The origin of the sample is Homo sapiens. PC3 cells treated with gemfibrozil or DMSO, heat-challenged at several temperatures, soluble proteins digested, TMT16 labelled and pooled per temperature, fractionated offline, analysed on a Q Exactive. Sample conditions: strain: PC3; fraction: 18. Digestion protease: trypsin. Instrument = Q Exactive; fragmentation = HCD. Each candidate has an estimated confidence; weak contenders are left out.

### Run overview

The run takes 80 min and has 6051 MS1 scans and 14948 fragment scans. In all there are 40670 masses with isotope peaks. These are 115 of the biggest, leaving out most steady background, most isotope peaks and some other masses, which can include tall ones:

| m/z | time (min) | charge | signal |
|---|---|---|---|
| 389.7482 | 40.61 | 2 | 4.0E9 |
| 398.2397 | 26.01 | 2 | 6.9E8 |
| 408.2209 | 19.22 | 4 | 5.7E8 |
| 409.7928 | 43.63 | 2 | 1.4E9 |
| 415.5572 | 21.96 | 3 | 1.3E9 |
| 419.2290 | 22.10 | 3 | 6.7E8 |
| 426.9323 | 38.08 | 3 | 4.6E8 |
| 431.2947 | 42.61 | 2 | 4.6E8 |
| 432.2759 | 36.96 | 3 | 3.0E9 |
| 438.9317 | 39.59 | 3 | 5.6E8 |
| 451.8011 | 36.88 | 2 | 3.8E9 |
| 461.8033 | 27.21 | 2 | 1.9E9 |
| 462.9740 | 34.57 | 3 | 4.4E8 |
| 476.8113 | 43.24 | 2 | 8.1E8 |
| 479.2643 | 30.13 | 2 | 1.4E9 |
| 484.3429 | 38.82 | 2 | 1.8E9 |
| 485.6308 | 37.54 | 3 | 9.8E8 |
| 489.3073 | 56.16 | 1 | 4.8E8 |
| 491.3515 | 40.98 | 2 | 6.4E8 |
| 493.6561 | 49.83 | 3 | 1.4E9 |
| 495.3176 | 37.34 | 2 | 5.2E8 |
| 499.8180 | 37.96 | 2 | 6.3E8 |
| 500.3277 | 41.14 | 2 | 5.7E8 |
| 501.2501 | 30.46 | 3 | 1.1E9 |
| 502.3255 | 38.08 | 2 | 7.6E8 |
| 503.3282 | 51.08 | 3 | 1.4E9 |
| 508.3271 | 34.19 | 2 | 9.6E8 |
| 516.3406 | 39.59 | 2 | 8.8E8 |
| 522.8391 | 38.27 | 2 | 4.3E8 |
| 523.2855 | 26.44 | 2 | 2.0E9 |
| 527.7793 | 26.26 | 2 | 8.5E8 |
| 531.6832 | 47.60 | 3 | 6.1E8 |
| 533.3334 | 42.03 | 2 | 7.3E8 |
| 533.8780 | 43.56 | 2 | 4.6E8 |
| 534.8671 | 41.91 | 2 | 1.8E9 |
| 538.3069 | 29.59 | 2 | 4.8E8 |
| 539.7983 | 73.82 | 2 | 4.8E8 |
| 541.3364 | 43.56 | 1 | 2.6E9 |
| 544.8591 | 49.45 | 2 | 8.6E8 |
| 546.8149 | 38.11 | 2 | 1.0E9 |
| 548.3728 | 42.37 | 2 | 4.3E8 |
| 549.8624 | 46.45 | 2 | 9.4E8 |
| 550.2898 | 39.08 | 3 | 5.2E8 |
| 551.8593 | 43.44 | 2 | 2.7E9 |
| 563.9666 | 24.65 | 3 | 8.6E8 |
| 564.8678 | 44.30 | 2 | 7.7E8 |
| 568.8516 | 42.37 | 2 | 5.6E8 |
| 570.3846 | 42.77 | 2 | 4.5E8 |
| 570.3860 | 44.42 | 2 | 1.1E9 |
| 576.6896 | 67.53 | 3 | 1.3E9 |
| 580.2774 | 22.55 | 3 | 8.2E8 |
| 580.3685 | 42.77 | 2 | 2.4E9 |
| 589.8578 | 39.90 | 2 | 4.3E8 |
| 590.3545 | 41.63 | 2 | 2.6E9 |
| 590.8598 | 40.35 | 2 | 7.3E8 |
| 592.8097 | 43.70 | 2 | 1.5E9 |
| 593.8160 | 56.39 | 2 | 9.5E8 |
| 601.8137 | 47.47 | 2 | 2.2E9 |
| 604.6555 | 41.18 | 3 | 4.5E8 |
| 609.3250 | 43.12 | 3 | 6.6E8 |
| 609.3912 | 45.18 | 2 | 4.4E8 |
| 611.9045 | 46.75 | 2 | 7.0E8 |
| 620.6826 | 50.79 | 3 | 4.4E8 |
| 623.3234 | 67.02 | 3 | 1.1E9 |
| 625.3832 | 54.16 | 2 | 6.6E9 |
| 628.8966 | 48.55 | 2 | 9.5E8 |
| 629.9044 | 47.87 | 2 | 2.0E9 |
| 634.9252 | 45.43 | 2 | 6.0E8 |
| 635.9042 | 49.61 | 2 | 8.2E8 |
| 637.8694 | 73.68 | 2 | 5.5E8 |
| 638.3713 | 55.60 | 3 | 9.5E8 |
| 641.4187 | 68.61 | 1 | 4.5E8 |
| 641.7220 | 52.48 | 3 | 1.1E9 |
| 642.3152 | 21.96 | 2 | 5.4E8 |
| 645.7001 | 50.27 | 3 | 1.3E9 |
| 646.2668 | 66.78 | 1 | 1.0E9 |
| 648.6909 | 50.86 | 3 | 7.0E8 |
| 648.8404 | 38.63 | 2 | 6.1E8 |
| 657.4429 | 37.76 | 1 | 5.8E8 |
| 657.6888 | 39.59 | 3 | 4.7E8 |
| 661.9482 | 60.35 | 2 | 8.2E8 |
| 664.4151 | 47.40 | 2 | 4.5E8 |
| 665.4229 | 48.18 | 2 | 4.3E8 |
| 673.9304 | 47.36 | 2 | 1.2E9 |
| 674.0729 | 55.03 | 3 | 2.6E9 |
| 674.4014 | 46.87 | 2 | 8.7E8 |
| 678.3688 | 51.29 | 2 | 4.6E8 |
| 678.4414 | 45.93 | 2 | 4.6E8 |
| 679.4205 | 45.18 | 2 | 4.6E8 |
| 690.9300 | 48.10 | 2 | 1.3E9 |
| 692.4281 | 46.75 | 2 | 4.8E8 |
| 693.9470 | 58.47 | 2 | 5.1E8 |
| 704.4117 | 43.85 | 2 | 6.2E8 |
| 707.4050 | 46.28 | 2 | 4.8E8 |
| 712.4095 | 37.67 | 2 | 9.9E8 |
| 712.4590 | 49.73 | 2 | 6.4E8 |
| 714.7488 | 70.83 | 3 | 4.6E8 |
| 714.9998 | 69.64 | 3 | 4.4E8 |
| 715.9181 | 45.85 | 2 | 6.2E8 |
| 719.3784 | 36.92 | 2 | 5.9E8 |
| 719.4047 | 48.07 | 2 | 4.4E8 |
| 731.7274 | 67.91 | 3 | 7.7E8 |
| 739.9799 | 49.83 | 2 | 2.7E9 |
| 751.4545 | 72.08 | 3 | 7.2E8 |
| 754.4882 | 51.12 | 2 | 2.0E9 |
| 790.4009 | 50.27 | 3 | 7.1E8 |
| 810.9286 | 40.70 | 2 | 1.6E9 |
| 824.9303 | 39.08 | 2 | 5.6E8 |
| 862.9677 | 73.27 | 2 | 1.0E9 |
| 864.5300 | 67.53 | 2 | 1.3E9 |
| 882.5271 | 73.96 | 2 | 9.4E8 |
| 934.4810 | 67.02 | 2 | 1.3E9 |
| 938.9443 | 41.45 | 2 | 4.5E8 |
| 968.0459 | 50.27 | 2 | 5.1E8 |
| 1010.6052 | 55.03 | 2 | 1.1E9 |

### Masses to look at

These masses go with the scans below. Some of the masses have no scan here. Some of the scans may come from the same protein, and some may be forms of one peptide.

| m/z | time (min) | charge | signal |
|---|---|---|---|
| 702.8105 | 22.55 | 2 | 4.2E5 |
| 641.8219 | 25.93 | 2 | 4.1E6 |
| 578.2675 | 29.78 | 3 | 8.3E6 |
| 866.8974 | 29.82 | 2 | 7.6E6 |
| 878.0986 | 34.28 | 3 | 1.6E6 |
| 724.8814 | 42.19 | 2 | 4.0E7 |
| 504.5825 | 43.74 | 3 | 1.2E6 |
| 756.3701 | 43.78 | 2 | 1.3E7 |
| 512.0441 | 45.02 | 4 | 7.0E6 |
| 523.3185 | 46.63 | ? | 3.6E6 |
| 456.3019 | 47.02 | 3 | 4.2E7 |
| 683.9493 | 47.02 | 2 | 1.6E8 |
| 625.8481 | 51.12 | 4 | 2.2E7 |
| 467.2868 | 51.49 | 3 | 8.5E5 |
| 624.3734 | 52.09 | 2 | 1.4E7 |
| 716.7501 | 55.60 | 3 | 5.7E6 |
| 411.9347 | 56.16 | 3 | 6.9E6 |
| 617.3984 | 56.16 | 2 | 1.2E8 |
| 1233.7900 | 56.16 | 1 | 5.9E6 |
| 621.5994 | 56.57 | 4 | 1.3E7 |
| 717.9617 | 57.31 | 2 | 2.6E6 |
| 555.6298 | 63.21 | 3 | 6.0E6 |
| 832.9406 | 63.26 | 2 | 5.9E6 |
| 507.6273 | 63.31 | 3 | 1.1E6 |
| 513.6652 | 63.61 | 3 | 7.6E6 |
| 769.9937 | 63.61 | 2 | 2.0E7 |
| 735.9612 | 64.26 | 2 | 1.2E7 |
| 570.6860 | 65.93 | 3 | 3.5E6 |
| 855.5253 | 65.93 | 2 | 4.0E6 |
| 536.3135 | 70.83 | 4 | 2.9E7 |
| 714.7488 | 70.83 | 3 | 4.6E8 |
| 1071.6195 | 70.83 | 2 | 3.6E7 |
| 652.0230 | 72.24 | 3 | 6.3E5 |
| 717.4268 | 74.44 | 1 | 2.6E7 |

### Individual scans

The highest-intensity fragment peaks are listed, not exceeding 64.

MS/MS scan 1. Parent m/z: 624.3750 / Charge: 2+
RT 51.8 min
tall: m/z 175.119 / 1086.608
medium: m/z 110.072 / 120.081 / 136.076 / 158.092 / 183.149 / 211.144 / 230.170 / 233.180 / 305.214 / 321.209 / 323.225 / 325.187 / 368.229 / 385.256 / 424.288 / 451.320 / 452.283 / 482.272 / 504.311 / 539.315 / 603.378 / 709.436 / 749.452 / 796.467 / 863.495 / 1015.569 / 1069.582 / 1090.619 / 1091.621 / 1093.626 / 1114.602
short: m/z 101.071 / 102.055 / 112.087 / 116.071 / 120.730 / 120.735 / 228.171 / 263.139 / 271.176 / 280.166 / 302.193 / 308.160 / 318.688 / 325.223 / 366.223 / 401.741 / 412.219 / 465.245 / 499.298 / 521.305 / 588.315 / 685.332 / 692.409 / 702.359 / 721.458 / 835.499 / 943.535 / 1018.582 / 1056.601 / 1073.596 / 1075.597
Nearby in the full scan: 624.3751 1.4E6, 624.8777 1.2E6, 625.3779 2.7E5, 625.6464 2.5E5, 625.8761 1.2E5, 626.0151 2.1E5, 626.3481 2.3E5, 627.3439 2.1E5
Peak identities: 112.087 (imm. R-NH3) | 120.081 (imm. F) | 158.092 (y1-NH3) | 175.119 (y1) | 271.176 (y2-NH3) | 305.214 (whole tag) | 325.187 (int. PLN) | 368.229 (y3-NH3) | 385.256 (y3) | 412.219 (int. SPLN) | 424.288 (a1) | 452.283 (b1) | 482.272 (y4-NH3) | 499.298 (y4) | 521.305 (b2-H2O) | 539.315 (b2) | 692.409 (y6-NH3) | 709.436 (y6) | 721.458 (a4) | 749.452 (b4) | 796.467 (y7) | 835.499 (a5) | 863.495 (b5) | 1056.601 (b7-NH3)
Likeliest peptide: [+304.2071]-FSPLNPIR [0.98]
From: Heterogeneous nuclear ribonucleoprotein H3 (HNRNPH3, P31942)

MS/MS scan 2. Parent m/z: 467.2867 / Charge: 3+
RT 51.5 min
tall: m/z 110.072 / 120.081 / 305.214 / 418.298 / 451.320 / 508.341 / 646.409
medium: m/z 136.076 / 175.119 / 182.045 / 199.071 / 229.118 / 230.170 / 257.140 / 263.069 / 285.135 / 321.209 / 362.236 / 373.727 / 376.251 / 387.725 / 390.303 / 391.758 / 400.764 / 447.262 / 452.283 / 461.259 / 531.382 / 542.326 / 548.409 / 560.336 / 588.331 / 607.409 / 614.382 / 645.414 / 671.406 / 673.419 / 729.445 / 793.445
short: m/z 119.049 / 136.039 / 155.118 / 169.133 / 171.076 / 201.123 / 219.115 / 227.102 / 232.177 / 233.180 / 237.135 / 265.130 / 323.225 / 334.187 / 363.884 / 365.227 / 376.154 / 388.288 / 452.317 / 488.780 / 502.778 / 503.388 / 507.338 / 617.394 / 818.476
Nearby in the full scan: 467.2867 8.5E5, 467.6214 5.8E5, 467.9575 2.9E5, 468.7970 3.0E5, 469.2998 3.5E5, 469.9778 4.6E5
Peak identities: 201.123 (int. LD-CO) | 229.118 (int. LD) | 263.069 (int. DM[+15.9949]) | 305.214 (whole tag) | 376.154 (int. LDM[+15.9949]) | 390.303 (a1) | 418.298 (b1) | 451.320 (y1) | 503.388 (a2) | 508.341 (y2) | 531.382 (b2) | 607.409 (y3) | 646.409 (b3) | 729.445 (b4-CH4SO) | 793.445 (b4)
Likeliest peptide: [+304.2071]-LLDM[+15.9949]VGK[+304.2071] [0.99]
From: GTP-binding protein Rheb (RHEB, Q15382)

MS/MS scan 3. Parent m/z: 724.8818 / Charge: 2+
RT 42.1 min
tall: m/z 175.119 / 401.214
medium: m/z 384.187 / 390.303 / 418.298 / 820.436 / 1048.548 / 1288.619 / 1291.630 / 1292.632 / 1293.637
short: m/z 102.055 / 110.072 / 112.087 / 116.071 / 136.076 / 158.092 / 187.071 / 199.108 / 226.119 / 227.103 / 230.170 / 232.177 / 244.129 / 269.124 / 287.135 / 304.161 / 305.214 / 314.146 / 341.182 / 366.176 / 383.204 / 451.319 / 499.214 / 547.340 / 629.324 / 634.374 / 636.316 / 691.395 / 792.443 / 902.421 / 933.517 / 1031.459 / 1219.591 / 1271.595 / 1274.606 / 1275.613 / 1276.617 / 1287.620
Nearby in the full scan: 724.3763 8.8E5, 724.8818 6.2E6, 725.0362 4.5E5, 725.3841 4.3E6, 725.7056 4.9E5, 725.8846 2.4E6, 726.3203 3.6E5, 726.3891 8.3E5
Peak identities: 102.055 (imm. E) | 112.087 (imm. R-NH3) | 158.092 (y1-NH3) | 175.119 (y1) | 187.071 (int. GE) | 199.108 (int. PE-CO) | 227.103 (int. PE) | 287.135 (y2-NH3) | 304.161 (y2) | 305.214 (whole tag) | 383.204 (y3-H2O) | 384.187 (y3-NH3) | 390.303 (a1) | 401.214 (y3) | 418.298 (b1) | 499.214 (y4-NH3) | 547.340 (b2) | 629.324 (y5) | 634.374 (b3) | 691.395 (b4) | 792.443 (a5) | 820.436 (b5) | 902.421 (y8) | 933.517 (b6) | 1031.459 (y9) | 1048.548 (b7)
Likeliest peptide: [+304.2071]-IESGELDPER [0.99]
From: Ras-related protein Rab-4A (RAB4A, P20338)

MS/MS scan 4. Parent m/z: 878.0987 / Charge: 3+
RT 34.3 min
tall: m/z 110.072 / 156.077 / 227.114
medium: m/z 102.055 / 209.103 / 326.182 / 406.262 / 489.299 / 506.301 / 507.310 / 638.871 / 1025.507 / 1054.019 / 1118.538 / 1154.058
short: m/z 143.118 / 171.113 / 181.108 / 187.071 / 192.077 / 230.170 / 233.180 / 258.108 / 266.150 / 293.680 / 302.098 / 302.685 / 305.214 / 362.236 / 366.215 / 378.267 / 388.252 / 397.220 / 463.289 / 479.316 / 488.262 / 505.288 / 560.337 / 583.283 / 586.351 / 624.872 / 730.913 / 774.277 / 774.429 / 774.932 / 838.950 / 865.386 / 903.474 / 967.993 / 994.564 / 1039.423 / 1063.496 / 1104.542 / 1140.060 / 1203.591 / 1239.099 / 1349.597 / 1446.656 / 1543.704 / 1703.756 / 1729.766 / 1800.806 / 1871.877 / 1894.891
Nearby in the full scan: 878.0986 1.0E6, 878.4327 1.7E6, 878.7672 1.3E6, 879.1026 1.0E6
Peak identities: 102.055 (imm. E) | 110.072 (imm. H) | 143.118 (int. AV-CO) | 156.077 (y1) | 171.113 (int. AV) | 187.071 (int. GE) | 209.103 (y2-H2O) | 227.114 (y2) | 258.108 (int. GEA) | 266.150 (int. PPA) | 302.098 (int. EDG) | 305.214 (whole tag) | 326.182 (y3) | 378.267 (a1) | 397.220 (y4) | 406.262 (b1) | 479.316 (a2) | 489.299 (b2-H2O) | 505.288 (int. PPPGR) | 506.301 (b7^2) | 507.310 (b2) | 583.283 (y6) | 586.351 (b3-H2O) | 638.871 (b10^2) | 730.913 (b12^2) | 774.429 (b13^2) | 774.932 (b13^2 isotope) | 838.950 (b14^2) | 903.474 (b15^2) | 967.993 (b16^2) | 994.564 (b7-NH3) | 1025.507 (b17^2) | 1054.019 (b18^2) | 1063.496 (y21^2) | 1118.538 (b19^2) | 1154.058 (b20^2) | 1203.591 (b21^2) | 1239.099 (b22^2)
Likeliest peptide: [+304.2071]-TTPPPGRPPAPSSEEEDGEAVAH [0.99]
From: Protein LRATD2 (LRATD2, Q96KN1)

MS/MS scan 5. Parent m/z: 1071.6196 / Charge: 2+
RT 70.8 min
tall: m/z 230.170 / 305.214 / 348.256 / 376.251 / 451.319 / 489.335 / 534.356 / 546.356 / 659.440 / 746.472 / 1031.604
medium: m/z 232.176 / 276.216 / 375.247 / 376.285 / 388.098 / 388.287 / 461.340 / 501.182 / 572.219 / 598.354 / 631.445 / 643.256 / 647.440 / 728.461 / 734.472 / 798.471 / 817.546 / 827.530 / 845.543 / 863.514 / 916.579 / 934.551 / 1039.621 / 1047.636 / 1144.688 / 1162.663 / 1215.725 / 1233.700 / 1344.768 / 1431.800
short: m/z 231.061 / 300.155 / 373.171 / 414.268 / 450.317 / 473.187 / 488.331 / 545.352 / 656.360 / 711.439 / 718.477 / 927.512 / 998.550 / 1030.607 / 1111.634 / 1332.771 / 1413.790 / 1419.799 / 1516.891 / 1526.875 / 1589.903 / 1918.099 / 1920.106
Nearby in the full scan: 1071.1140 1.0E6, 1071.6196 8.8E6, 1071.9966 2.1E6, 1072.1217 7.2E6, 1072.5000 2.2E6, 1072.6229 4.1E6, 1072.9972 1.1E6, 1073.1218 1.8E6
Peak identities: 300.155 (int. ADL) | 305.214 (whole tag) | 348.256 (a1) | 373.171 (int. SVAD) | 376.251 (b1) | 451.319 (y1) | 461.340 (a2) | 489.335 (b2) | 534.356 (y2-CH4SO) | 546.356 (b3) | 598.354 (y2) | 631.445 (a4) | 647.440 (y3-CH4SO) | 659.440 (b4) | 711.439 (y3) | 718.477 (a5) | 728.461 (b5-H2O) | 734.472 (y4-CH4SO) | 746.472 (b5) | 798.471 (y4) | 817.546 (a6) | 827.530 (b6-H2O) | 845.543 (b6) | 863.514 (y5-CH4SO) | 916.579 (b7) | 927.512 (y5) | 934.551 (y6-CH4SO) | 998.550 (y6) | 1031.604 (b8) | 1039.621 (prec-CH4SO^2) | 1047.636 (y7-CH4SO) | 1111.634 (y7) | 1144.688 (b9) | 1162.663 (y8-CH4SO) | 1215.725 (b10) | 1233.700 (y9-CH4SO) | 1332.771 (y10-CH4SO) | 1344.768 (b11) | 1413.790 (b12-H2O) | 1419.799 (y11-CH4SO) | 1431.800 (b12) | 1526.875 (b13-H2O) | 1589.903 (y13-CH4SO)
Likeliest peptide: [+304.2071]-AIGLSVADLAESIM[+15.9949]K[+304.2071] [0.99]
From: L-lactate dehydrogenase A chain (LDHA, P00338)

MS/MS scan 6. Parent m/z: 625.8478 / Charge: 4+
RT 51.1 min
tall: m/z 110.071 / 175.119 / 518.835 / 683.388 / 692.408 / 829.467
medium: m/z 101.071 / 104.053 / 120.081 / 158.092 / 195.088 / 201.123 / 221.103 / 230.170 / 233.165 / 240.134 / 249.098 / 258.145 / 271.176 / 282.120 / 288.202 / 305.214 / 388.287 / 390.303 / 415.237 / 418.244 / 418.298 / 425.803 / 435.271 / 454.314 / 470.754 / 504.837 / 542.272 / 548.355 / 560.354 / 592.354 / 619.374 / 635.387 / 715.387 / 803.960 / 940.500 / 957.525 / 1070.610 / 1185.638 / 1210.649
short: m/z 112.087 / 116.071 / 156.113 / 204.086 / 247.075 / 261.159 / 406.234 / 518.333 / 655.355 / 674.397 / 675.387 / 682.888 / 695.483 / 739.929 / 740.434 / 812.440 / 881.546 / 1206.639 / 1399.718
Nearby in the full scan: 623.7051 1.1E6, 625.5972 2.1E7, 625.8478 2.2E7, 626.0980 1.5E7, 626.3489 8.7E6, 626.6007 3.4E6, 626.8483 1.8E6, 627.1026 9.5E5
Peak identities: 101.071 (imm. Q) | 104.053 (imm. M) | 110.071 (imm. H) | 112.087 (imm. R-NH3) | 120.081 (imm. F) | 158.092 (y1-NH3) | 175.119 (y1) | 195.088 (int. HG) | 201.123 (int. SL) | 233.165 (int. LF-CO) | 240.134 (int. GSL-H2O) | 247.075 (int. MD) | 258.145 (int. GSL) | 261.159 (int. LF) | 271.176 (y2-NH3) | 282.120 (int. HGS) | 288.202 (y2) | 305.214 (whole tag) | 390.303 (a1) | 406.234 (y7-H2O^2) | 415.237 (y7^2) | 418.244 (y3-NH3) | 418.298 (b1) | 425.803 (b2^2) | 435.271 (y3) | 454.314 (b3^2) | 470.754 (y8-NH3^2) | 518.835 (b4^2) | 548.355 (y4) | 592.354 (b5^2) | 619.374 (int. K[+304.2071]GE) | 635.387 (y5) | 674.397 (y6-H2O) | 675.387 (y6-NH3) | 692.408 (y6) | 715.387 (b7^2) | 812.440 (y7-NH3) | 829.467 (y7) | 940.500 (y8-NH3) | 957.525 (y8) | 1070.610 (y9) | 1185.638 (y10) | 1399.718 (y12-CH4SO)
Likeliest peptide: [+304.2071]-LK[+304.2071]GEM[+15.9949]MDLQHGSLFLR at M+1 [0.90] or [+304.2071]-LK[+304.2071]GEMM[+15.9949]DLQHGSLFLR at M+1 [0.10]
From: L-lactate dehydrogenase A chain (LDHA, P00338)

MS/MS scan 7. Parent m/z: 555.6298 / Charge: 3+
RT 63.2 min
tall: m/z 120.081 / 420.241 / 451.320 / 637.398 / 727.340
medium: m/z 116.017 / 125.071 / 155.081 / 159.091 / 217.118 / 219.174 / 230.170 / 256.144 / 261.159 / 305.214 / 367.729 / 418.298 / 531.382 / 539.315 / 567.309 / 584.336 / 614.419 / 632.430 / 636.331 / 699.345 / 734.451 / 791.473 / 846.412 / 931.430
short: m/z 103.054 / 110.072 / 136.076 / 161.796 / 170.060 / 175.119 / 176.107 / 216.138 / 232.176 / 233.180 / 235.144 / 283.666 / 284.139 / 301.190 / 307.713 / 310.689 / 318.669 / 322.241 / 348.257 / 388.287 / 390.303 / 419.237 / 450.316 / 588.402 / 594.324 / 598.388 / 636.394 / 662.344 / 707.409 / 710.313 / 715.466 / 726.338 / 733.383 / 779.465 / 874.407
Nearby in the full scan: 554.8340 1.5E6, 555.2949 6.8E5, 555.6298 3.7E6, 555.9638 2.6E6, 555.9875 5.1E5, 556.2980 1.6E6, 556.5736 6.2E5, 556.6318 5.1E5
Peak identities: 120.081 (imm. F) | 155.081 (int. GP) | 159.091 (imm. W) | 256.144 (int. PW-CO) | 284.139 (int. PW) | 305.214 (whole tag) | 310.689 (y2-NH3^2) | 367.729 (y3^2) | 420.241 (b1) | 451.320 (y1) | 539.315 (a2) | 567.309 (b2) | 637.398 (y2) | 699.345 (a3) | 727.340 (b3) | 734.451 (y3) | 791.473 (y4) | 846.412 (a4) | 874.407 (b4) | 931.430 (b5)
Likeliest peptide: [+304.2071]-DFC[+57.0215]FGPWK[+304.2071] [0.99]
From: TIP41-like protein (TIPRL, O75663)

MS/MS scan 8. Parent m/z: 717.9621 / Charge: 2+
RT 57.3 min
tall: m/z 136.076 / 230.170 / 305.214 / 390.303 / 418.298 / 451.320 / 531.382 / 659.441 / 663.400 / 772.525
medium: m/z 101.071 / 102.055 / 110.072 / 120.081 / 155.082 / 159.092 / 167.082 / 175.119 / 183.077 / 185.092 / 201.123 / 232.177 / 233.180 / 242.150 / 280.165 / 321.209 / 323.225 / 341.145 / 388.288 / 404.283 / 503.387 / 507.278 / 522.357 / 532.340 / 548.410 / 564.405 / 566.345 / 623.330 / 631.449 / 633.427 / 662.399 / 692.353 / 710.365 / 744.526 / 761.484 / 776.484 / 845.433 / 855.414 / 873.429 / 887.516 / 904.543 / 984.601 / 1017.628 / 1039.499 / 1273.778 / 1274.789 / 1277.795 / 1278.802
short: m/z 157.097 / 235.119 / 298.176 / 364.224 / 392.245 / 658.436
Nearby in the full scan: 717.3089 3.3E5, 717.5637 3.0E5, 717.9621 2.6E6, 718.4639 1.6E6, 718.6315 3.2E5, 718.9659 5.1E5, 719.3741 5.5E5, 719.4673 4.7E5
Peak identities: 101.071 (imm. Q) | 242.150 (int. LQ) | 305.214 (whole tag) | 390.303 (a1) | 418.298 (b1) | 451.320 (y1) | 503.387 (a2) | 531.382 (b2) | 566.345 (y2) | 631.449 (a3) | 659.441 (b3) | 663.400 (y3) | 744.526 (a4) | 772.525 (b4) | 776.484 (y4) | 887.516 (y5-NH3) | 904.543 (y5) | 984.601 (b6) | 1017.628 (y6)
Likeliest peptide: [+304.2071]-LLQLPDK[+304.2071] [0.95]
From: Mediator of RNA polymerase II transcription subunit 15 (MED15, Q96RN5) (or a close relative)

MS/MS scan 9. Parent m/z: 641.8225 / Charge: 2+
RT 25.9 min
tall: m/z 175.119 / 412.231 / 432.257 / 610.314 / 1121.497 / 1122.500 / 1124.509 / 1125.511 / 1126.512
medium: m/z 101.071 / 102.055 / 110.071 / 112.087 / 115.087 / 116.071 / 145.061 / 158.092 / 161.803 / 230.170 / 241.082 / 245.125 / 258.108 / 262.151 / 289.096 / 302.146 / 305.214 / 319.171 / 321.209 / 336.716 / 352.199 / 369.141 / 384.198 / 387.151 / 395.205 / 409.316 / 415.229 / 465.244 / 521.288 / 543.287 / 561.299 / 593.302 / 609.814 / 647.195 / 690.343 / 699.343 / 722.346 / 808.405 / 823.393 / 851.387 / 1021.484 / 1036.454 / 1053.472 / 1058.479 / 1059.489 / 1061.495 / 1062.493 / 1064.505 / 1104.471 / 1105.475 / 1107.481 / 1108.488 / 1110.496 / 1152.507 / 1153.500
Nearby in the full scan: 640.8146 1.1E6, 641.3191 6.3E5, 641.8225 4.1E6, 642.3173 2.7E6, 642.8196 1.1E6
Peak identities: 101.071 (imm. Q) | 102.055 (imm. E) | 112.087 (imm. R-NH3) | 158.092 (y1-NH3) | 175.119 (y1) | 245.125 (y2-NH3) | 262.151 (y2) | 302.146 (y3-NH3) | 305.214 (whole tag) | 319.171 (y3) | 369.141 (int. QEE-H2O) | 387.151 (int. QEE) | 415.229 (y4-NH3) | 432.257 (y4) | 465.244 (b1) | 543.287 (y5-H2O) | 561.299 (y5) | 593.302 (b2) | 690.343 (y6) | 722.346 (b3) | 823.393 (a4) | 851.387 (b4) | 1021.484 (b6)
Likeliest peptide: [+304.2071]-C[+57.0215]QEEIGSR [0.99]
From: Paxillin (PXN, P49023)

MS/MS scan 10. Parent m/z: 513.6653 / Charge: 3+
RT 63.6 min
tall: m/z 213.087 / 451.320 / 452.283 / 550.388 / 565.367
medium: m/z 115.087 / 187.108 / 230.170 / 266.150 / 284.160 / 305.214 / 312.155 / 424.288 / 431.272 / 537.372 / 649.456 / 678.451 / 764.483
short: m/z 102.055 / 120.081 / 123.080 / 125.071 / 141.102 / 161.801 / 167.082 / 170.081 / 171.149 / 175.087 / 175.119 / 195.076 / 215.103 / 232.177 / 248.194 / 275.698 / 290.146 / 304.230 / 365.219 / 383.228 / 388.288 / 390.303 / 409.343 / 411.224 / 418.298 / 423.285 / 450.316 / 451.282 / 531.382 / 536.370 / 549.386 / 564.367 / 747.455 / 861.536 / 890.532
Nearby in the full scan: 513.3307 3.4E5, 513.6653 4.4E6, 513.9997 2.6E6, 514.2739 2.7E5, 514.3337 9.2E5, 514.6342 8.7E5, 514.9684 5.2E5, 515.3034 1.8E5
Peak identities: 120.081 (imm. F) | 187.108 (int. N[+0.9840]V-CO) | 213.087 (int. PN[+0.9840]) | 215.103 (int. N[+0.9840]V) | 275.698 (y2^2) | 305.214 (whole tag) | 312.155 (int. PN[+0.9840]V) | 411.224 (int. PN[+0.9840]VV) | 424.288 (a1) | 431.272 (y5^2) | 451.320 (y1) | 452.283 (b1) | 537.372 (a2) | 550.388 (y2) | 565.367 (b2) | 649.456 (y3) | 678.451 (b3) | 747.455 (y4-NH3) | 764.483 (y4) | 861.536 (y5) | 890.532 (b5)
Likeliest peptide: [+304.2071]-FIIPN[+0.9840]VVK[+304.2071] [0.99]
From: L-lactate dehydrogenase A chain (LDHA, P00338)

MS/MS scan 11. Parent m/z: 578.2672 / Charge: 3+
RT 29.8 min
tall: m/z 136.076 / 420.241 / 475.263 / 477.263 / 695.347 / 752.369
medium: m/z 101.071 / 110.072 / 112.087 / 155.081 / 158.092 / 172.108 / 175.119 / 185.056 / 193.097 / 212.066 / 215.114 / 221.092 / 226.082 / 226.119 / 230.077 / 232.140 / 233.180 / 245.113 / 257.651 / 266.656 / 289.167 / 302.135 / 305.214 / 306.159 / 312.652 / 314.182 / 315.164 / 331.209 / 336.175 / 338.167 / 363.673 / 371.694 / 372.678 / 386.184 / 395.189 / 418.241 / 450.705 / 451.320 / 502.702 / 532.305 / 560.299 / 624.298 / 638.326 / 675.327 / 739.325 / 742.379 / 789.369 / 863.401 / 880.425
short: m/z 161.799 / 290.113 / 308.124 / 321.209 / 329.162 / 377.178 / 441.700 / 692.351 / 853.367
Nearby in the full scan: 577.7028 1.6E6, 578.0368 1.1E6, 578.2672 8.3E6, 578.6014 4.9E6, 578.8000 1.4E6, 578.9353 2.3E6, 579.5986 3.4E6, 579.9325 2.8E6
Peak identities: 101.071 (imm. Q) | 112.087 (imm. R-NH3) | 136.076 (imm. Y) | 158.092 (y1-NH3) | 175.119 (y1) | 193.097 (int. GY-CO) | 215.114 (y2-NH3) | 221.092 (int. GY) | 230.077 (int. DN) | 232.140 (y2) | 290.113 (int. YGS-H2O) | 305.214 (whole tag) | 308.124 (int. YGS) | 314.182 (y3-NH3) | 331.209 (y3) | 418.241 (y4) | 420.241 (b1) | 475.263 (y5) | 477.263 (b2) | 560.299 (b3-CH4SO) | 624.298 (b3) | 638.326 (y6) | 675.327 (b4-CH4SO) | 695.347 (y7) | 739.325 (b4) | 752.369 (y8) | 789.369 (b5-CH4SO) | 853.367 (b5) | 863.401 (y9-NH3) | 880.425 (y9)
Likeliest peptide: [+304.2071]-DGM[+15.9949]DNQGGYGSVGR [0.99]
From: Heterogeneous nuclear ribonucleoprotein H3 (HNRNPH3, P31942)

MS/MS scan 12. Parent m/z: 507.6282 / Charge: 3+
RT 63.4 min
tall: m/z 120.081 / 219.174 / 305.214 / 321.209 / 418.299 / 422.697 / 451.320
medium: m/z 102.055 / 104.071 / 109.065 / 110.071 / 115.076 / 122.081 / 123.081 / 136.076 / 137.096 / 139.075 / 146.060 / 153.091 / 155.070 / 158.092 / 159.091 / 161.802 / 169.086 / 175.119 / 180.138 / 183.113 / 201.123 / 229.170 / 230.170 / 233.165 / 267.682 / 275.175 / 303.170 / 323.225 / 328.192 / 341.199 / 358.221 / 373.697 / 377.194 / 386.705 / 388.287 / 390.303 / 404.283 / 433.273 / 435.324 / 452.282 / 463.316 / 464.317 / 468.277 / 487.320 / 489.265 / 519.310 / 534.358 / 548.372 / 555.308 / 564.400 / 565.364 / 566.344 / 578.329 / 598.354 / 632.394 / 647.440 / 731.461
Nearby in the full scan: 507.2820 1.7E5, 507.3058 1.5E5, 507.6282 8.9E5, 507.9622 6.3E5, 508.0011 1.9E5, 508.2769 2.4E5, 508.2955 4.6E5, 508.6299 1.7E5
Peak identities: no assignments
Likeliest peptide: not identified

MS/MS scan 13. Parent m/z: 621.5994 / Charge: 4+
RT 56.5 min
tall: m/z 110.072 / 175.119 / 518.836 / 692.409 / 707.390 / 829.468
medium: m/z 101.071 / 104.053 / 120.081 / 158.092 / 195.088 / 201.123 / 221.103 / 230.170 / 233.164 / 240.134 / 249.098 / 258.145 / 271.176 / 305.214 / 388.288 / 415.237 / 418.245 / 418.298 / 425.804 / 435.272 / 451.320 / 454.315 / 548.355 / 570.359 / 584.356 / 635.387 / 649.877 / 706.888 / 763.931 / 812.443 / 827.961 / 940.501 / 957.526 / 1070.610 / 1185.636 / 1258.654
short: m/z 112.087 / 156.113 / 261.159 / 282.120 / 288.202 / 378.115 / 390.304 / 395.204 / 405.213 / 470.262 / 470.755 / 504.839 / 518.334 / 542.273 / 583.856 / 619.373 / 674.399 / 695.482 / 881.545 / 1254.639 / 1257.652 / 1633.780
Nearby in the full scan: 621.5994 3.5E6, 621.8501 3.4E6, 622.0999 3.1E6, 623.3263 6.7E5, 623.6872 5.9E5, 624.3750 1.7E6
Peak identities: 101.071 (imm. Q) | 104.053 (imm. M) | 110.072 (imm. H) | 112.087 (imm. R-NH3) | 120.081 (imm. F) | 158.092 (y1-NH3) | 175.119 (y1) | 195.088 (int. HG) | 201.123 (int. SL) | 233.164 (int. LF-CO) | 240.134 (int. GSL-H2O) | 258.145 (int. GSL) | 261.159 (int. LF) | 271.176 (y2-NH3) | 282.120 (int. HGS) | 288.202 (y2) | 305.214 (whole tag) | 378.115 (int. MMD) | 390.304 (a1) | 395.204 (int. HGSL) | 405.213 (int. GSLF) | 415.237 (y7^2) | 418.245 (y3-NH3) | 418.298 (b1) | 425.804 (b2^2) | 435.272 (y3) | 454.315 (b3^2) | 470.262 (y8-H2O^2) | 470.755 (y8-NH3^2) | 518.836 (b4^2) | 548.355 (y4) | 584.356 (b5^2) | 619.373 (int. K[+304.2071]GE) | 635.387 (y5) | 649.877 (b6^2) | 674.399 (y6-H2O) | 692.409 (y6) | 707.390 (b7^2) | 763.931 (b8^2) | 812.443 (y7-NH3) | 827.961 (b9^2) | 829.468 (y7) | 940.501 (y8-NH3) | 957.526 (y8) | 1070.610 (y9) | 1185.636 (y10) | 1633.780 (y14)
Likeliest peptide: [+304.2071]-LK[+304.2071]GEMMDLQHGSLFLR [0.99]
From: L-lactate dehydrogenase A chain (LDHA, P00338)

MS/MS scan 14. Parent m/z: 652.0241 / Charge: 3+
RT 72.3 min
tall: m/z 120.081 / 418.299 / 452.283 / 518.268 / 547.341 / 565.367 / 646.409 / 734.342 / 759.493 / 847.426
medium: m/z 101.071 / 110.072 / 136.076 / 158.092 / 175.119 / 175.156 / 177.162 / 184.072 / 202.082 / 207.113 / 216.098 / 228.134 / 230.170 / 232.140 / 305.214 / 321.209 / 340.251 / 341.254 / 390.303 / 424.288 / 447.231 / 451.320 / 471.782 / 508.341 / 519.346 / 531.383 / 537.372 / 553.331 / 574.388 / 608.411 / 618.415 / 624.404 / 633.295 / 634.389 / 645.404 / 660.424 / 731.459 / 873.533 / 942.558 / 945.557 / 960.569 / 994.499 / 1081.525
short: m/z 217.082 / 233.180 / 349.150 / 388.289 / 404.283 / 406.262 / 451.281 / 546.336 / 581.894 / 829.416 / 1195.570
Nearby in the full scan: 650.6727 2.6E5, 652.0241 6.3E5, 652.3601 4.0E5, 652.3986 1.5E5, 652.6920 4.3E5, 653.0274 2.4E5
Peak identities: 101.071 (imm. Q) | 120.081 (imm. F) | 158.092 (y1-NH3) | 175.119 (y1) | 184.072 (int. NS-H2O) | 202.082 (int. NS) | 216.098 (int. SQ) | 217.082 (int. TD) | 228.134 (int. IN) | 232.140 (y2) | 305.214 (whole tag) | 349.150 (int. NSF) | 390.303 (a1) | 418.299 (b1) | 447.231 (y4) | 518.268 (y5) | 519.346 (a2) | 547.341 (b2) | 618.415 (a3) | 633.295 (y6) | 646.409 (b3) | 734.342 (y7) | 759.493 (b4) | 829.416 (y8-H2O) | 847.426 (y8) | 873.533 (b5) | 942.558 (b6-H2O) | 960.569 (b6) | 994.499 (y9) | 1081.525 (y10) | 1195.570 (y11)
Likeliest peptide: [+304.2071]-LEVINSFLTDASQGR [0.99]
From: Protein LRATD2 (LRATD2, Q96KN1)

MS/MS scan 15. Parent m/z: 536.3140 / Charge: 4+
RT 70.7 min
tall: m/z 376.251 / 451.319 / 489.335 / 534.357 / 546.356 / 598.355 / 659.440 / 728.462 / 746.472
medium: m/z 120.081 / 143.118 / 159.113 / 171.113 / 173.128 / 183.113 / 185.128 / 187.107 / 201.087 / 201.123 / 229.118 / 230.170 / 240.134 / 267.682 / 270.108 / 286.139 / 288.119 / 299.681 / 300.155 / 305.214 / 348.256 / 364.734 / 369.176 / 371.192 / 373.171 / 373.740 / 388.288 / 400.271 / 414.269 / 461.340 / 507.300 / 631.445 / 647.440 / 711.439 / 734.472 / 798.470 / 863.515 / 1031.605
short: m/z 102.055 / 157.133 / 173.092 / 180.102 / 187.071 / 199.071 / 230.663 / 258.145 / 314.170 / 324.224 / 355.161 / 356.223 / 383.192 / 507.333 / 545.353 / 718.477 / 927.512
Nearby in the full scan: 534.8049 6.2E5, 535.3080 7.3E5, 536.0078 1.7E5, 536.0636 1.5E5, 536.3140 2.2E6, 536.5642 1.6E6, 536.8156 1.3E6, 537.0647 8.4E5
The same neutral mass as scan 5, in a different charge state and at about the same time. Recurring here: that scan's b4, b5, b8, y1, y2, y3, y4 and y5.
Peak identities: 102.055 (imm. E) | 143.118 (int. IG-CO) | 157.133 (int. LA-CO) | 159.113 (int. SV-CO) | 171.113 (int. IG) | 173.092 (int. AE-CO) | 173.128 (int. LS-CO) | 183.113 (int. LS-H2O) | 185.128 (int. LA) | 187.071 (int. AD) | 187.107 (int. SV) | 201.087 (int. AE) | 201.123 (int. LS) | 229.118 (int. DL) | 240.134 (int. GLS-H2O) | 258.145 (int. GLS) | 267.682 (y2-CH4SO^2) | 270.108 (int. AES-H2O) | 286.139 (int. VAD) | 288.119 (int. AES) | 299.681 (y2^2) | 300.155 (int. ADL) | 305.214 (whole tag) | 314.170 (int. LAE) | 324.224 (y3-CH4SO^2) | 348.256 (a1) | 356.223 (y3^2) | 371.192 (int. ADLA) | 373.171 (int. SVAD) | 376.251 (b1) | 451.319 (y1) | 461.340 (a2) | 489.335 (b2) | 534.357 (y2-CH4SO) | 546.356 (b3) | 598.355 (y2) | 631.445 (a4) | 647.440 (y3-CH4SO) | 659.440 (b4) | 711.439 (y3) | 718.477 (a5) | 728.462 (b5-H2O) | 734.472 (y4-CH4SO) | 746.472 (b5) | 798.470 (y4) | 863.515 (y5-CH4SO) | 927.512 (y5) | 1031.605 (b8)
Likeliest peptide: [+304.2071]-AIGLSVADLAESIM[+15.9949]K[+304.2071] [0.99]
From: L-lactate dehydrogenase A chain (LDHA, P00338)

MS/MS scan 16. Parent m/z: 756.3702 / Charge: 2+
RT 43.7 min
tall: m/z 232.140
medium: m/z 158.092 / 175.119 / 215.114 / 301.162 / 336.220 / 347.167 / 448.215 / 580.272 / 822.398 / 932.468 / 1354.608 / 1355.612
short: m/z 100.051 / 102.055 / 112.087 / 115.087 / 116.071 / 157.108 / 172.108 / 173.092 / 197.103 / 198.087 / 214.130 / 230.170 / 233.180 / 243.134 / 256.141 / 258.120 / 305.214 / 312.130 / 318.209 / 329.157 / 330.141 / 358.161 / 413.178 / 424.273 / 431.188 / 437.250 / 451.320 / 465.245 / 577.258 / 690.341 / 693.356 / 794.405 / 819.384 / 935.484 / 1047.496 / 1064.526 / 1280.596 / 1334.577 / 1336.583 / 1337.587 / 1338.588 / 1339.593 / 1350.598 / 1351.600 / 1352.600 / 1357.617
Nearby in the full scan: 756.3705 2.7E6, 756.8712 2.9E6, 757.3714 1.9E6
Peak identities: 102.055 (imm. E) | 112.087 (imm. R-NH3) | 157.108 (y1-H2O) | 158.092 (y1-NH3) | 175.119 (y1) | 214.130 (y2-H2O) | 215.114 (y2-NH3) | 232.140 (y2) | 243.134 (int. LE) | 305.214 (whole tag) | 329.157 (y3-H2O) | 330.141 (y3-NH3) | 347.167 (y3) | 358.161 (int. DLE) | 431.188 (y4-NH3) | 437.250 (a1) | 448.215 (y4) | 465.245 (b1) | 577.258 (y5) | 580.272 (b2) | 690.341 (y6) | 693.356 (b3) | 794.405 (a4) | 819.384 (y7) | 822.398 (b4) | 932.468 (y8) | 935.484 (b5) | 1047.496 (y9) | 1064.526 (b6) | 1280.596 (b8)
Likeliest peptide: [+304.2071]-C[+57.0215]DLELETN[+0.9840]GR [0.99]
From: Protein-glutamine gamma-glutamyltransferase 2 (TGM2, P21980)

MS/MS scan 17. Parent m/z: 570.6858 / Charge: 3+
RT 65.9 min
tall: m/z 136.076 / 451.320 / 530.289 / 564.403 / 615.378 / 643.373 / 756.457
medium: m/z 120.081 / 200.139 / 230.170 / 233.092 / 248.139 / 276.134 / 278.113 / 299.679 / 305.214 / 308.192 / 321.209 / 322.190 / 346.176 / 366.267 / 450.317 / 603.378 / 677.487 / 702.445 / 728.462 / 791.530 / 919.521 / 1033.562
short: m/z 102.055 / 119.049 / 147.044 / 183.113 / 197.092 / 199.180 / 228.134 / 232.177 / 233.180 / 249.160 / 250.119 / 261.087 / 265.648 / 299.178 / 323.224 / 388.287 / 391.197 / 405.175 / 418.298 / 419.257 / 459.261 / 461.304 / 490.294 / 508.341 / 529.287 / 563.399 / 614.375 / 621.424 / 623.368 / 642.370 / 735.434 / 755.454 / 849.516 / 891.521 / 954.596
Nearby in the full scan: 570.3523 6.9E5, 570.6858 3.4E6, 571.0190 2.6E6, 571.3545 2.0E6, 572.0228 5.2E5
Peak identities: 136.076 (imm. Y) | 200.139 (int. NL-CO) | 228.134 (int. NL) | 250.119 (int. YN-CO) | 278.113 (int. YN) | 305.214 (whole tag) | 391.197 (int. IYN) | 451.320 (y1) | 530.289 (b2) | 564.403 (y2) | 615.378 (a3) | 643.373 (b3) | 677.487 (y3) | 728.462 (a4) | 756.457 (b4) | 791.530 (y4) | 891.521 (a5) | 919.521 (b5) | 954.596 (y5) | 1033.562 (b6)
Likeliest peptide: [+304.2071]-D[-18.0106]QLIYNLLK[+304.2071] [0.90]
From: L-lactate dehydrogenase A chain (LDHA, P00338)

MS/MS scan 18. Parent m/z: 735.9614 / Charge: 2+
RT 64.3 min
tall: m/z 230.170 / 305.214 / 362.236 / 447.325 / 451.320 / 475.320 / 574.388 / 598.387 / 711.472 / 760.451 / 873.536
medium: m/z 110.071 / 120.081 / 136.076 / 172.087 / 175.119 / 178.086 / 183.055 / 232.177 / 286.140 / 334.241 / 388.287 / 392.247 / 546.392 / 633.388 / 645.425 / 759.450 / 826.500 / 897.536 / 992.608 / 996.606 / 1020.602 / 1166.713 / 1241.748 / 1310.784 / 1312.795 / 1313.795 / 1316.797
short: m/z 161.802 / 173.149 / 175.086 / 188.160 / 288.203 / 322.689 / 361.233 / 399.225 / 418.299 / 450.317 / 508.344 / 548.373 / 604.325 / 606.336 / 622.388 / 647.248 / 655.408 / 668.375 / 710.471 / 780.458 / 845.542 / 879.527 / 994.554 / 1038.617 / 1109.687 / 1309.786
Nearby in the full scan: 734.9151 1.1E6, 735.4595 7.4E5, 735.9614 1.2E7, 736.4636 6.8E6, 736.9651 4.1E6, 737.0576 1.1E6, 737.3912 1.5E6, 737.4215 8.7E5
Peak identities: 120.081 (imm. F) | 286.140 (int. VGE) | 305.214 (whole tag) | 334.241 (a1) | 362.236 (b1) | 399.225 (int. LVGE) | 447.325 (a2) | 451.320 (y1) | 475.320 (b2) | 546.392 (a3) | 574.388 (b3) | 598.387 (y2) | 711.472 (y3) | 760.451 (b5) | 845.542 (a6) | 873.536 (b6) | 879.527 (y5-H2O) | 897.536 (y5) | 992.608 (a7) | 996.606 (y6) | 1020.602 (b7) | 1109.687 (y7)
Likeliest peptide: [+304.2071]-GLVGEIFK[+304.2071] [0.60]

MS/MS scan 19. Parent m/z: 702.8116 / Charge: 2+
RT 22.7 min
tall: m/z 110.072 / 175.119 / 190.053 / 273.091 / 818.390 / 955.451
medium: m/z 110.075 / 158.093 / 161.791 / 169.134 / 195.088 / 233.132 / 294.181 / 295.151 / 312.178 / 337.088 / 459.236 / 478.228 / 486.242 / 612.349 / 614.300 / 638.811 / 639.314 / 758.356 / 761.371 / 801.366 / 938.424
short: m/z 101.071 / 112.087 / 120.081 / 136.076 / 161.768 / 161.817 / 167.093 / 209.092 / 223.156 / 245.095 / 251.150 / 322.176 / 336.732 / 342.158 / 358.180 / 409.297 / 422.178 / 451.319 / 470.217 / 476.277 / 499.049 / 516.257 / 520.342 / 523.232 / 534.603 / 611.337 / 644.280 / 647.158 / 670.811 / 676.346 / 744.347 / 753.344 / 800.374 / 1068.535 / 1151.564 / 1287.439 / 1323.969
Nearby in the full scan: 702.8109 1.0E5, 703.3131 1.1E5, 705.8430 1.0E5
Peak identities: 101.071 (imm. Q) | 110.072 (imm. H) | 112.087 (imm. R-NH3) | 120.081 (imm. F) | 158.093 (y1-NH3) | 167.093 (int. HG-CO) | 175.119 (y1) | 190.053 (b1) | 195.088 (int. HG) | 223.156 (int. IH-CO) | 251.150 (int. IH) | 273.091 (b2-CH4SO) | 295.151 (y2-NH3) | 312.178 (y2) | 337.088 (b2) | 342.158 (int. HGF) | 422.178 (a3) | 470.217 (int. HGFQ) | 478.228 (y8^2) | 486.242 (y4) | 523.232 (b4-CH4SO) | 614.300 (y5) | 670.811 (prec-CH4SO^2) | 744.347 (y6-NH3) | 761.371 (y6) | 800.374 (y7-H2O) | 801.366 (y7-NH3) | 818.390 (y7) | 938.424 (y8-NH3) | 955.451 (y8) | 1068.535 (y9) | 1151.564 (y10-CH4SO)
Likeliest peptide: [+42.0106]-M[+15.9949]M[+15.9949]IHGFQSSHR [0.99]
From: TIP41-like protein (TIPRL, O75663)

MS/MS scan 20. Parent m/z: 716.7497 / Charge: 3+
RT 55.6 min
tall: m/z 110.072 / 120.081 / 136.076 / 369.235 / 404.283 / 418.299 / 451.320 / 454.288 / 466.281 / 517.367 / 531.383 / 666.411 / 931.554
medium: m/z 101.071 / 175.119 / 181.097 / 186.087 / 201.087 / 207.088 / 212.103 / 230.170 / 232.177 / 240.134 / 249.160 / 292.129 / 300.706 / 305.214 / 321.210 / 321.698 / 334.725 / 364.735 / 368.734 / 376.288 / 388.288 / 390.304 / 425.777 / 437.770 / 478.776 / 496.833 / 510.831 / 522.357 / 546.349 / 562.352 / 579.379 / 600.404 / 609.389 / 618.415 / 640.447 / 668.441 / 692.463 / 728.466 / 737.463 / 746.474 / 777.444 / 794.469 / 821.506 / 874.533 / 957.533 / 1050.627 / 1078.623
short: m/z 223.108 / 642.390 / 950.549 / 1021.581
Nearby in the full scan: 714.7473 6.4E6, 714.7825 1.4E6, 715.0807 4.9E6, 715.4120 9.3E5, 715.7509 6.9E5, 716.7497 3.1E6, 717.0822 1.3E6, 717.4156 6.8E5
Peak identities: 101.071 (imm. Q) | 120.081 (imm. F) | 136.076 (imm. Y) | 186.087 (int. QG) | 292.129 (int. YQ) | 305.214 (whole tag) | 376.288 (a1) | 404.283 (b1) | 451.320 (y1) | 517.367 (b2) | 522.357 (y2) | 600.404 (b3-H2O) | 609.389 (y3) | 618.415 (b3) | 666.411 (y4) | 728.466 (b4-H2O) | 746.474 (b4) | 777.444 (y5-NH3) | 794.469 (y5) | 874.533 (b5) | 931.554 (b6) | 957.533 (y6) | 1050.627 (a7) | 1078.623 (b7)
Likeliest peptide: [+304.2071]-VLTQQGFIYQGSAK[+304.2071] [0.99]
From: Protein-glutamine gamma-glutamyltransferase 2 (TGM2, P21980)

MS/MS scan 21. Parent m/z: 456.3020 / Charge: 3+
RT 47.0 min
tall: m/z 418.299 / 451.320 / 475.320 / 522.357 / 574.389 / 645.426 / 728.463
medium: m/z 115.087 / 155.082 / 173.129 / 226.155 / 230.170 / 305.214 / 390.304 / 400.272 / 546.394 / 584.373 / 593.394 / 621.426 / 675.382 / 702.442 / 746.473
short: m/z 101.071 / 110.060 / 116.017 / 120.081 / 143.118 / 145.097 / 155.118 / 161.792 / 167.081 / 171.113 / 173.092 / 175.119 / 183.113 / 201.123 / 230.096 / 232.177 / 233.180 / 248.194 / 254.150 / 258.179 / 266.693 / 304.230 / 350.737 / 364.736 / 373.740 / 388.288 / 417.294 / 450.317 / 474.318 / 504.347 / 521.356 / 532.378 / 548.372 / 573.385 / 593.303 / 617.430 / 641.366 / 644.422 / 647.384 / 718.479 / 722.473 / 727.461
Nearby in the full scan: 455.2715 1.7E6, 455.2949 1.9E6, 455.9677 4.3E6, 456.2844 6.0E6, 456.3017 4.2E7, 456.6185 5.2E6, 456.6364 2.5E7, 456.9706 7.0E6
Peak identities: 143.118 (int. VA-CO) | 145.097 (int. AT-CO) | 155.082 (int. AT-H2O) | 171.113 (int. VA) | 173.092 (int. AT) | 173.129 (int. TV-CO) | 183.113 (int. TV-H2O) | 201.123 (int. TV) | 305.214 (whole tag) | 390.304 (a1) | 418.299 (b1) | 451.320 (y1) | 475.320 (b2) | 504.347 (y2-H2O) | 522.357 (y2) | 546.394 (a3) | 574.389 (b3) | 617.430 (a4) | 621.426 (y3) | 645.426 (b4) | 718.479 (a5) | 722.473 (y4) | 728.463 (b5-H2O) | 746.473 (b5)
Likeliest peptide: [+304.2071]-LGVATVAK[+304.2071] [0.99]
From: Paxillin (PXN, P49023)

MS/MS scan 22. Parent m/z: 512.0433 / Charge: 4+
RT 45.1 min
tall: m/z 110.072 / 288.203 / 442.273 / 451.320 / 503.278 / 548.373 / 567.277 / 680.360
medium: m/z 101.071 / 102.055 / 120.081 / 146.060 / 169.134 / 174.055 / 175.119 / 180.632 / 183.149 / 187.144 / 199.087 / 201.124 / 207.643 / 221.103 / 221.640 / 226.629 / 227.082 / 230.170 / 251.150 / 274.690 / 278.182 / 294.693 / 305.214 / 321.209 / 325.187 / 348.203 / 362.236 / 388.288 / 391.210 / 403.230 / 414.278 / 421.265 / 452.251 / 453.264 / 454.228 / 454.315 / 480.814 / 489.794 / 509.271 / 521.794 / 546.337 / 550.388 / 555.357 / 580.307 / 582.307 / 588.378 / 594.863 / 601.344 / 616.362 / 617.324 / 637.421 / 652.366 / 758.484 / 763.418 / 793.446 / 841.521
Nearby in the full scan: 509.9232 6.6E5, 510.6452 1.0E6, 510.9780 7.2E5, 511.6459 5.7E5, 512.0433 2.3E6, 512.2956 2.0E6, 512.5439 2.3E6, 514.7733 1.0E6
Peak identities: 110.072 (imm. H) | 294.693 (y2^2) | 305.214 (whole tag) | 348.203 (int. PLH) | 421.265 (y5-CH4SO^2) | 451.320 (y1) | 452.251 (b1) | 453.264 (y5^2) | 489.794 (y6-CH4SO^2) | 503.278 (b2-CH4SO) | 521.794 (y6^2) | 567.277 (b2) | 588.378 (y2) | 616.362 (b3-CH4SO) | 652.366 (a3) | 680.360 (b3) | 758.484 (y4) | 793.446 (b4) | 841.521 (y5-CH4SO)
Likeliest peptide: [+304.2071]-M[+15.9949]DLLPLHM[+15.9949]GLHK[+304.2071] [0.99]
From: Protein-glutamine gamma-glutamyltransferase 2 (TGM2, P21980)

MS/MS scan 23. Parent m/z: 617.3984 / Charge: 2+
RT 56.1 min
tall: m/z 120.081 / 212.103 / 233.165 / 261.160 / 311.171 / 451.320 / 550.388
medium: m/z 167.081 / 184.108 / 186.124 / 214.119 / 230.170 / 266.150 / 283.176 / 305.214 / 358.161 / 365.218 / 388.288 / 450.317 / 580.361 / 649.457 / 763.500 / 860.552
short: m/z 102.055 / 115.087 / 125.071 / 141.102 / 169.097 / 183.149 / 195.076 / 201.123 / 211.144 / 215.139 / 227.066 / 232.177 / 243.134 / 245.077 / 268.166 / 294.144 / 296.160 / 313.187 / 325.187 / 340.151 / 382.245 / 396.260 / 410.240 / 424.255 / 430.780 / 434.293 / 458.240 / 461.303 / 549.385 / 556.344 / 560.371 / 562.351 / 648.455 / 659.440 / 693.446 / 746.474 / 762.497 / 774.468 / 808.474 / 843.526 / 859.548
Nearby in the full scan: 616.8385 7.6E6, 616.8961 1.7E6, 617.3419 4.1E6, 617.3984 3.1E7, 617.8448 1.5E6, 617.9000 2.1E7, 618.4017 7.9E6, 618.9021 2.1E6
Against scan 10, the neutral mass is about 305.19 Da lighter. The peaks in common include that scan's y1, y2 and y3.
Peak identities: 120.081 (imm. F) | 183.149 (int. IP-CO) | 184.108 (int. PN-CO) | 186.124 (int. NV-CO) | 211.144 (int. IP) | 212.103 (int. PN) | 214.119 (int. NV) | 233.165 (a2) | 261.160 (b2) | 305.214 (whole tag) | 311.171 (int. PNV) | 313.187 (int. NVV) | 325.187 (int. IPN) | 410.240 (int. PNVV) | 424.255 (int. IPNV) | 430.780 (y5^2) | 434.293 (y1-NH3) | 451.320 (y1) | 550.388 (y2) | 649.457 (y3) | 746.474 (y4-NH3) | 763.500 (y4) | 843.526 (y5-NH3) | 860.552 (y5)
Likeliest peptide: FIIPNVVK[+304.2071] [0.99]
From: L-lactate dehydrogenase A chain (LDHA, P00338)

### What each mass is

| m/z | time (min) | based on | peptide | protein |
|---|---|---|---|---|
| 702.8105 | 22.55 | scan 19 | [+42.0106]-M[+15.9949]M[+15.9949]IHGFQSSHR | TIPRL |
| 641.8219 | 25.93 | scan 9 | [+304.2071]-C[+57.0215]QEEIGSR | PXN |
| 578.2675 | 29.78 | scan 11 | [+304.2071]-DGM[+15.9949]DNQGGYGSVGR | HNRNPH3 |
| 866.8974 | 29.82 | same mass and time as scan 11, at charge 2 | [+304.2071]-DGM[+15.9949]DNQGGYGSVGR | HNRNPH3 |
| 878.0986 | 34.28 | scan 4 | [+304.2071]-TTPPPGRPPAPSSEEEDGEAVAH | LRATD2 |
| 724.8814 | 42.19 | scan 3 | [+304.2071]-IESGELDPER | RAB4A |
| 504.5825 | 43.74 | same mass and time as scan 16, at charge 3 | [+304.2071]-C[+57.0215]DLELETN[+0.9840]GR | TGM2 |
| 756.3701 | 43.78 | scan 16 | [+304.2071]-C[+57.0215]DLELETN[+0.9840]GR | TGM2 |
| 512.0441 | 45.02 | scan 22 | [+304.2071]-M[+15.9949]DLLPLHM[+15.9949]GLHK[+304.2071] | TGM2 |
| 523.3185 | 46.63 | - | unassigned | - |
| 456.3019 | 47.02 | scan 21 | [+304.2071]-LGVATVAK[+304.2071] | PXN |
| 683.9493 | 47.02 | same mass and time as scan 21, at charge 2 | [+304.2071]-LGVATVAK[+304.2071] | PXN |
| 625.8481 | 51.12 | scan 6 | [+304.2071]-LK[+304.2071]GEM[+15.9949]MDLQHGSLFLR at M+1 (site uncertain) | LDHA |
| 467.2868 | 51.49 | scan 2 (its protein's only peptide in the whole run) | [+304.2071]-LLDM[+15.9949]VGK[+304.2071] | RHEB (rests on one peptide) |
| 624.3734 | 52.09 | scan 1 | [+304.2071]-FSPLNPIR | HNRNPH3 |
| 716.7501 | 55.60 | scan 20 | [+304.2071]-VLTQQGFIYQGSAK[+304.2071] | TGM2 |
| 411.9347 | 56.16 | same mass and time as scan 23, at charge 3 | FIIPNVVK[+304.2071] | LDHA |
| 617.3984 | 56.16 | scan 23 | FIIPNVVK[+304.2071] | LDHA |
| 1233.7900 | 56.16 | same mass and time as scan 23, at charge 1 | FIIPNVVK[+304.2071] | LDHA |
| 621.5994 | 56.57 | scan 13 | [+304.2071]-LK[+304.2071]GEMMDLQHGSLFLR | LDHA |
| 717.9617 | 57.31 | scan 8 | [+304.2071]-LLQLPDK[+304.2071] | MED15 (or a close relative) |
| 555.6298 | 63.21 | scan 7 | [+304.2071]-DFC[+57.0215]FGPWK[+304.2071] | TIPRL |
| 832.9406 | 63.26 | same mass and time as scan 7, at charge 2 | [+304.2071]-DFC[+57.0215]FGPWK[+304.2071] | TIPRL |
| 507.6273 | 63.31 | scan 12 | unassigned | - |
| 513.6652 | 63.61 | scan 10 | [+304.2071]-FIIPN[+0.9840]VVK[+304.2071] | LDHA |
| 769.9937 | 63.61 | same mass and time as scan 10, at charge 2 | [+304.2071]-FIIPN[+0.9840]VVK[+304.2071] | LDHA |
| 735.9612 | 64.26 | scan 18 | [+304.2071]-GLVGEIFK[+304.2071] (uncertain) | - |
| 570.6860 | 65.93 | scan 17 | [+304.2071]-D[-18.0106]QLIYNLLK[+304.2071] | LDHA |
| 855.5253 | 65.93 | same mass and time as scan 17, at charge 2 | [+304.2071]-D[-18.0106]QLIYNLLK[+304.2071] | LDHA |
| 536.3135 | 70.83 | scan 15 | [+304.2071]-AIGLSVADLAESIM[+15.9949]K[+304.2071] | LDHA |
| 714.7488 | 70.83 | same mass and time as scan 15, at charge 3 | [+304.2071]-AIGLSVADLAESIM[+15.9949]K[+304.2071] | LDHA |
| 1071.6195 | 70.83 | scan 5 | [+304.2071]-AIGLSVADLAESIM[+15.9949]K[+304.2071] | LDHA |
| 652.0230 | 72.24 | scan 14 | [+304.2071]-LEVINSFLTDASQGR | LRATD2 |
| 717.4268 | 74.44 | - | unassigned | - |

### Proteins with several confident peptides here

- Scans 1 and 11: 2 peptides of Heterogeneous nuclear ribonucleoprotein H3 (HNRNPH3, P31942). These scans cover residues 215-222 and 288-301 of its 346 residues.
- Scans 4 and 14: 2 peptides of Protein LRATD2 (LRATD2, Q96KN1). These scans cover residues 148-162 and 288-310 of its 310 residues.
- Scans 5, 6, 10, 13, 15, 17 and 23: 4 peptides of L-lactate dehydrogenase A chain (LDHA, P00338). These scans cover residues 6-14, 58-73, 119-126 and 251-265 of its 332 residues.
- Scans 7 and 19: 2 peptides of TIP41-like protein (TIPRL, O75663). These scans cover residues 1-19 of its 272 residues.
- Scans 9 and 21: 2 peptides of Paxillin (PXN, P49023). These scans cover residues 348-355 and 387-394 of its 591 residues.
- Scans 16, 20 and 22: 3 peptides of Protein-glutamine gamma-glutamyltransferase 2 (TGM2, P21980). These scans cover residues 10-19, 160-173 and 652-663 of its 687 residues.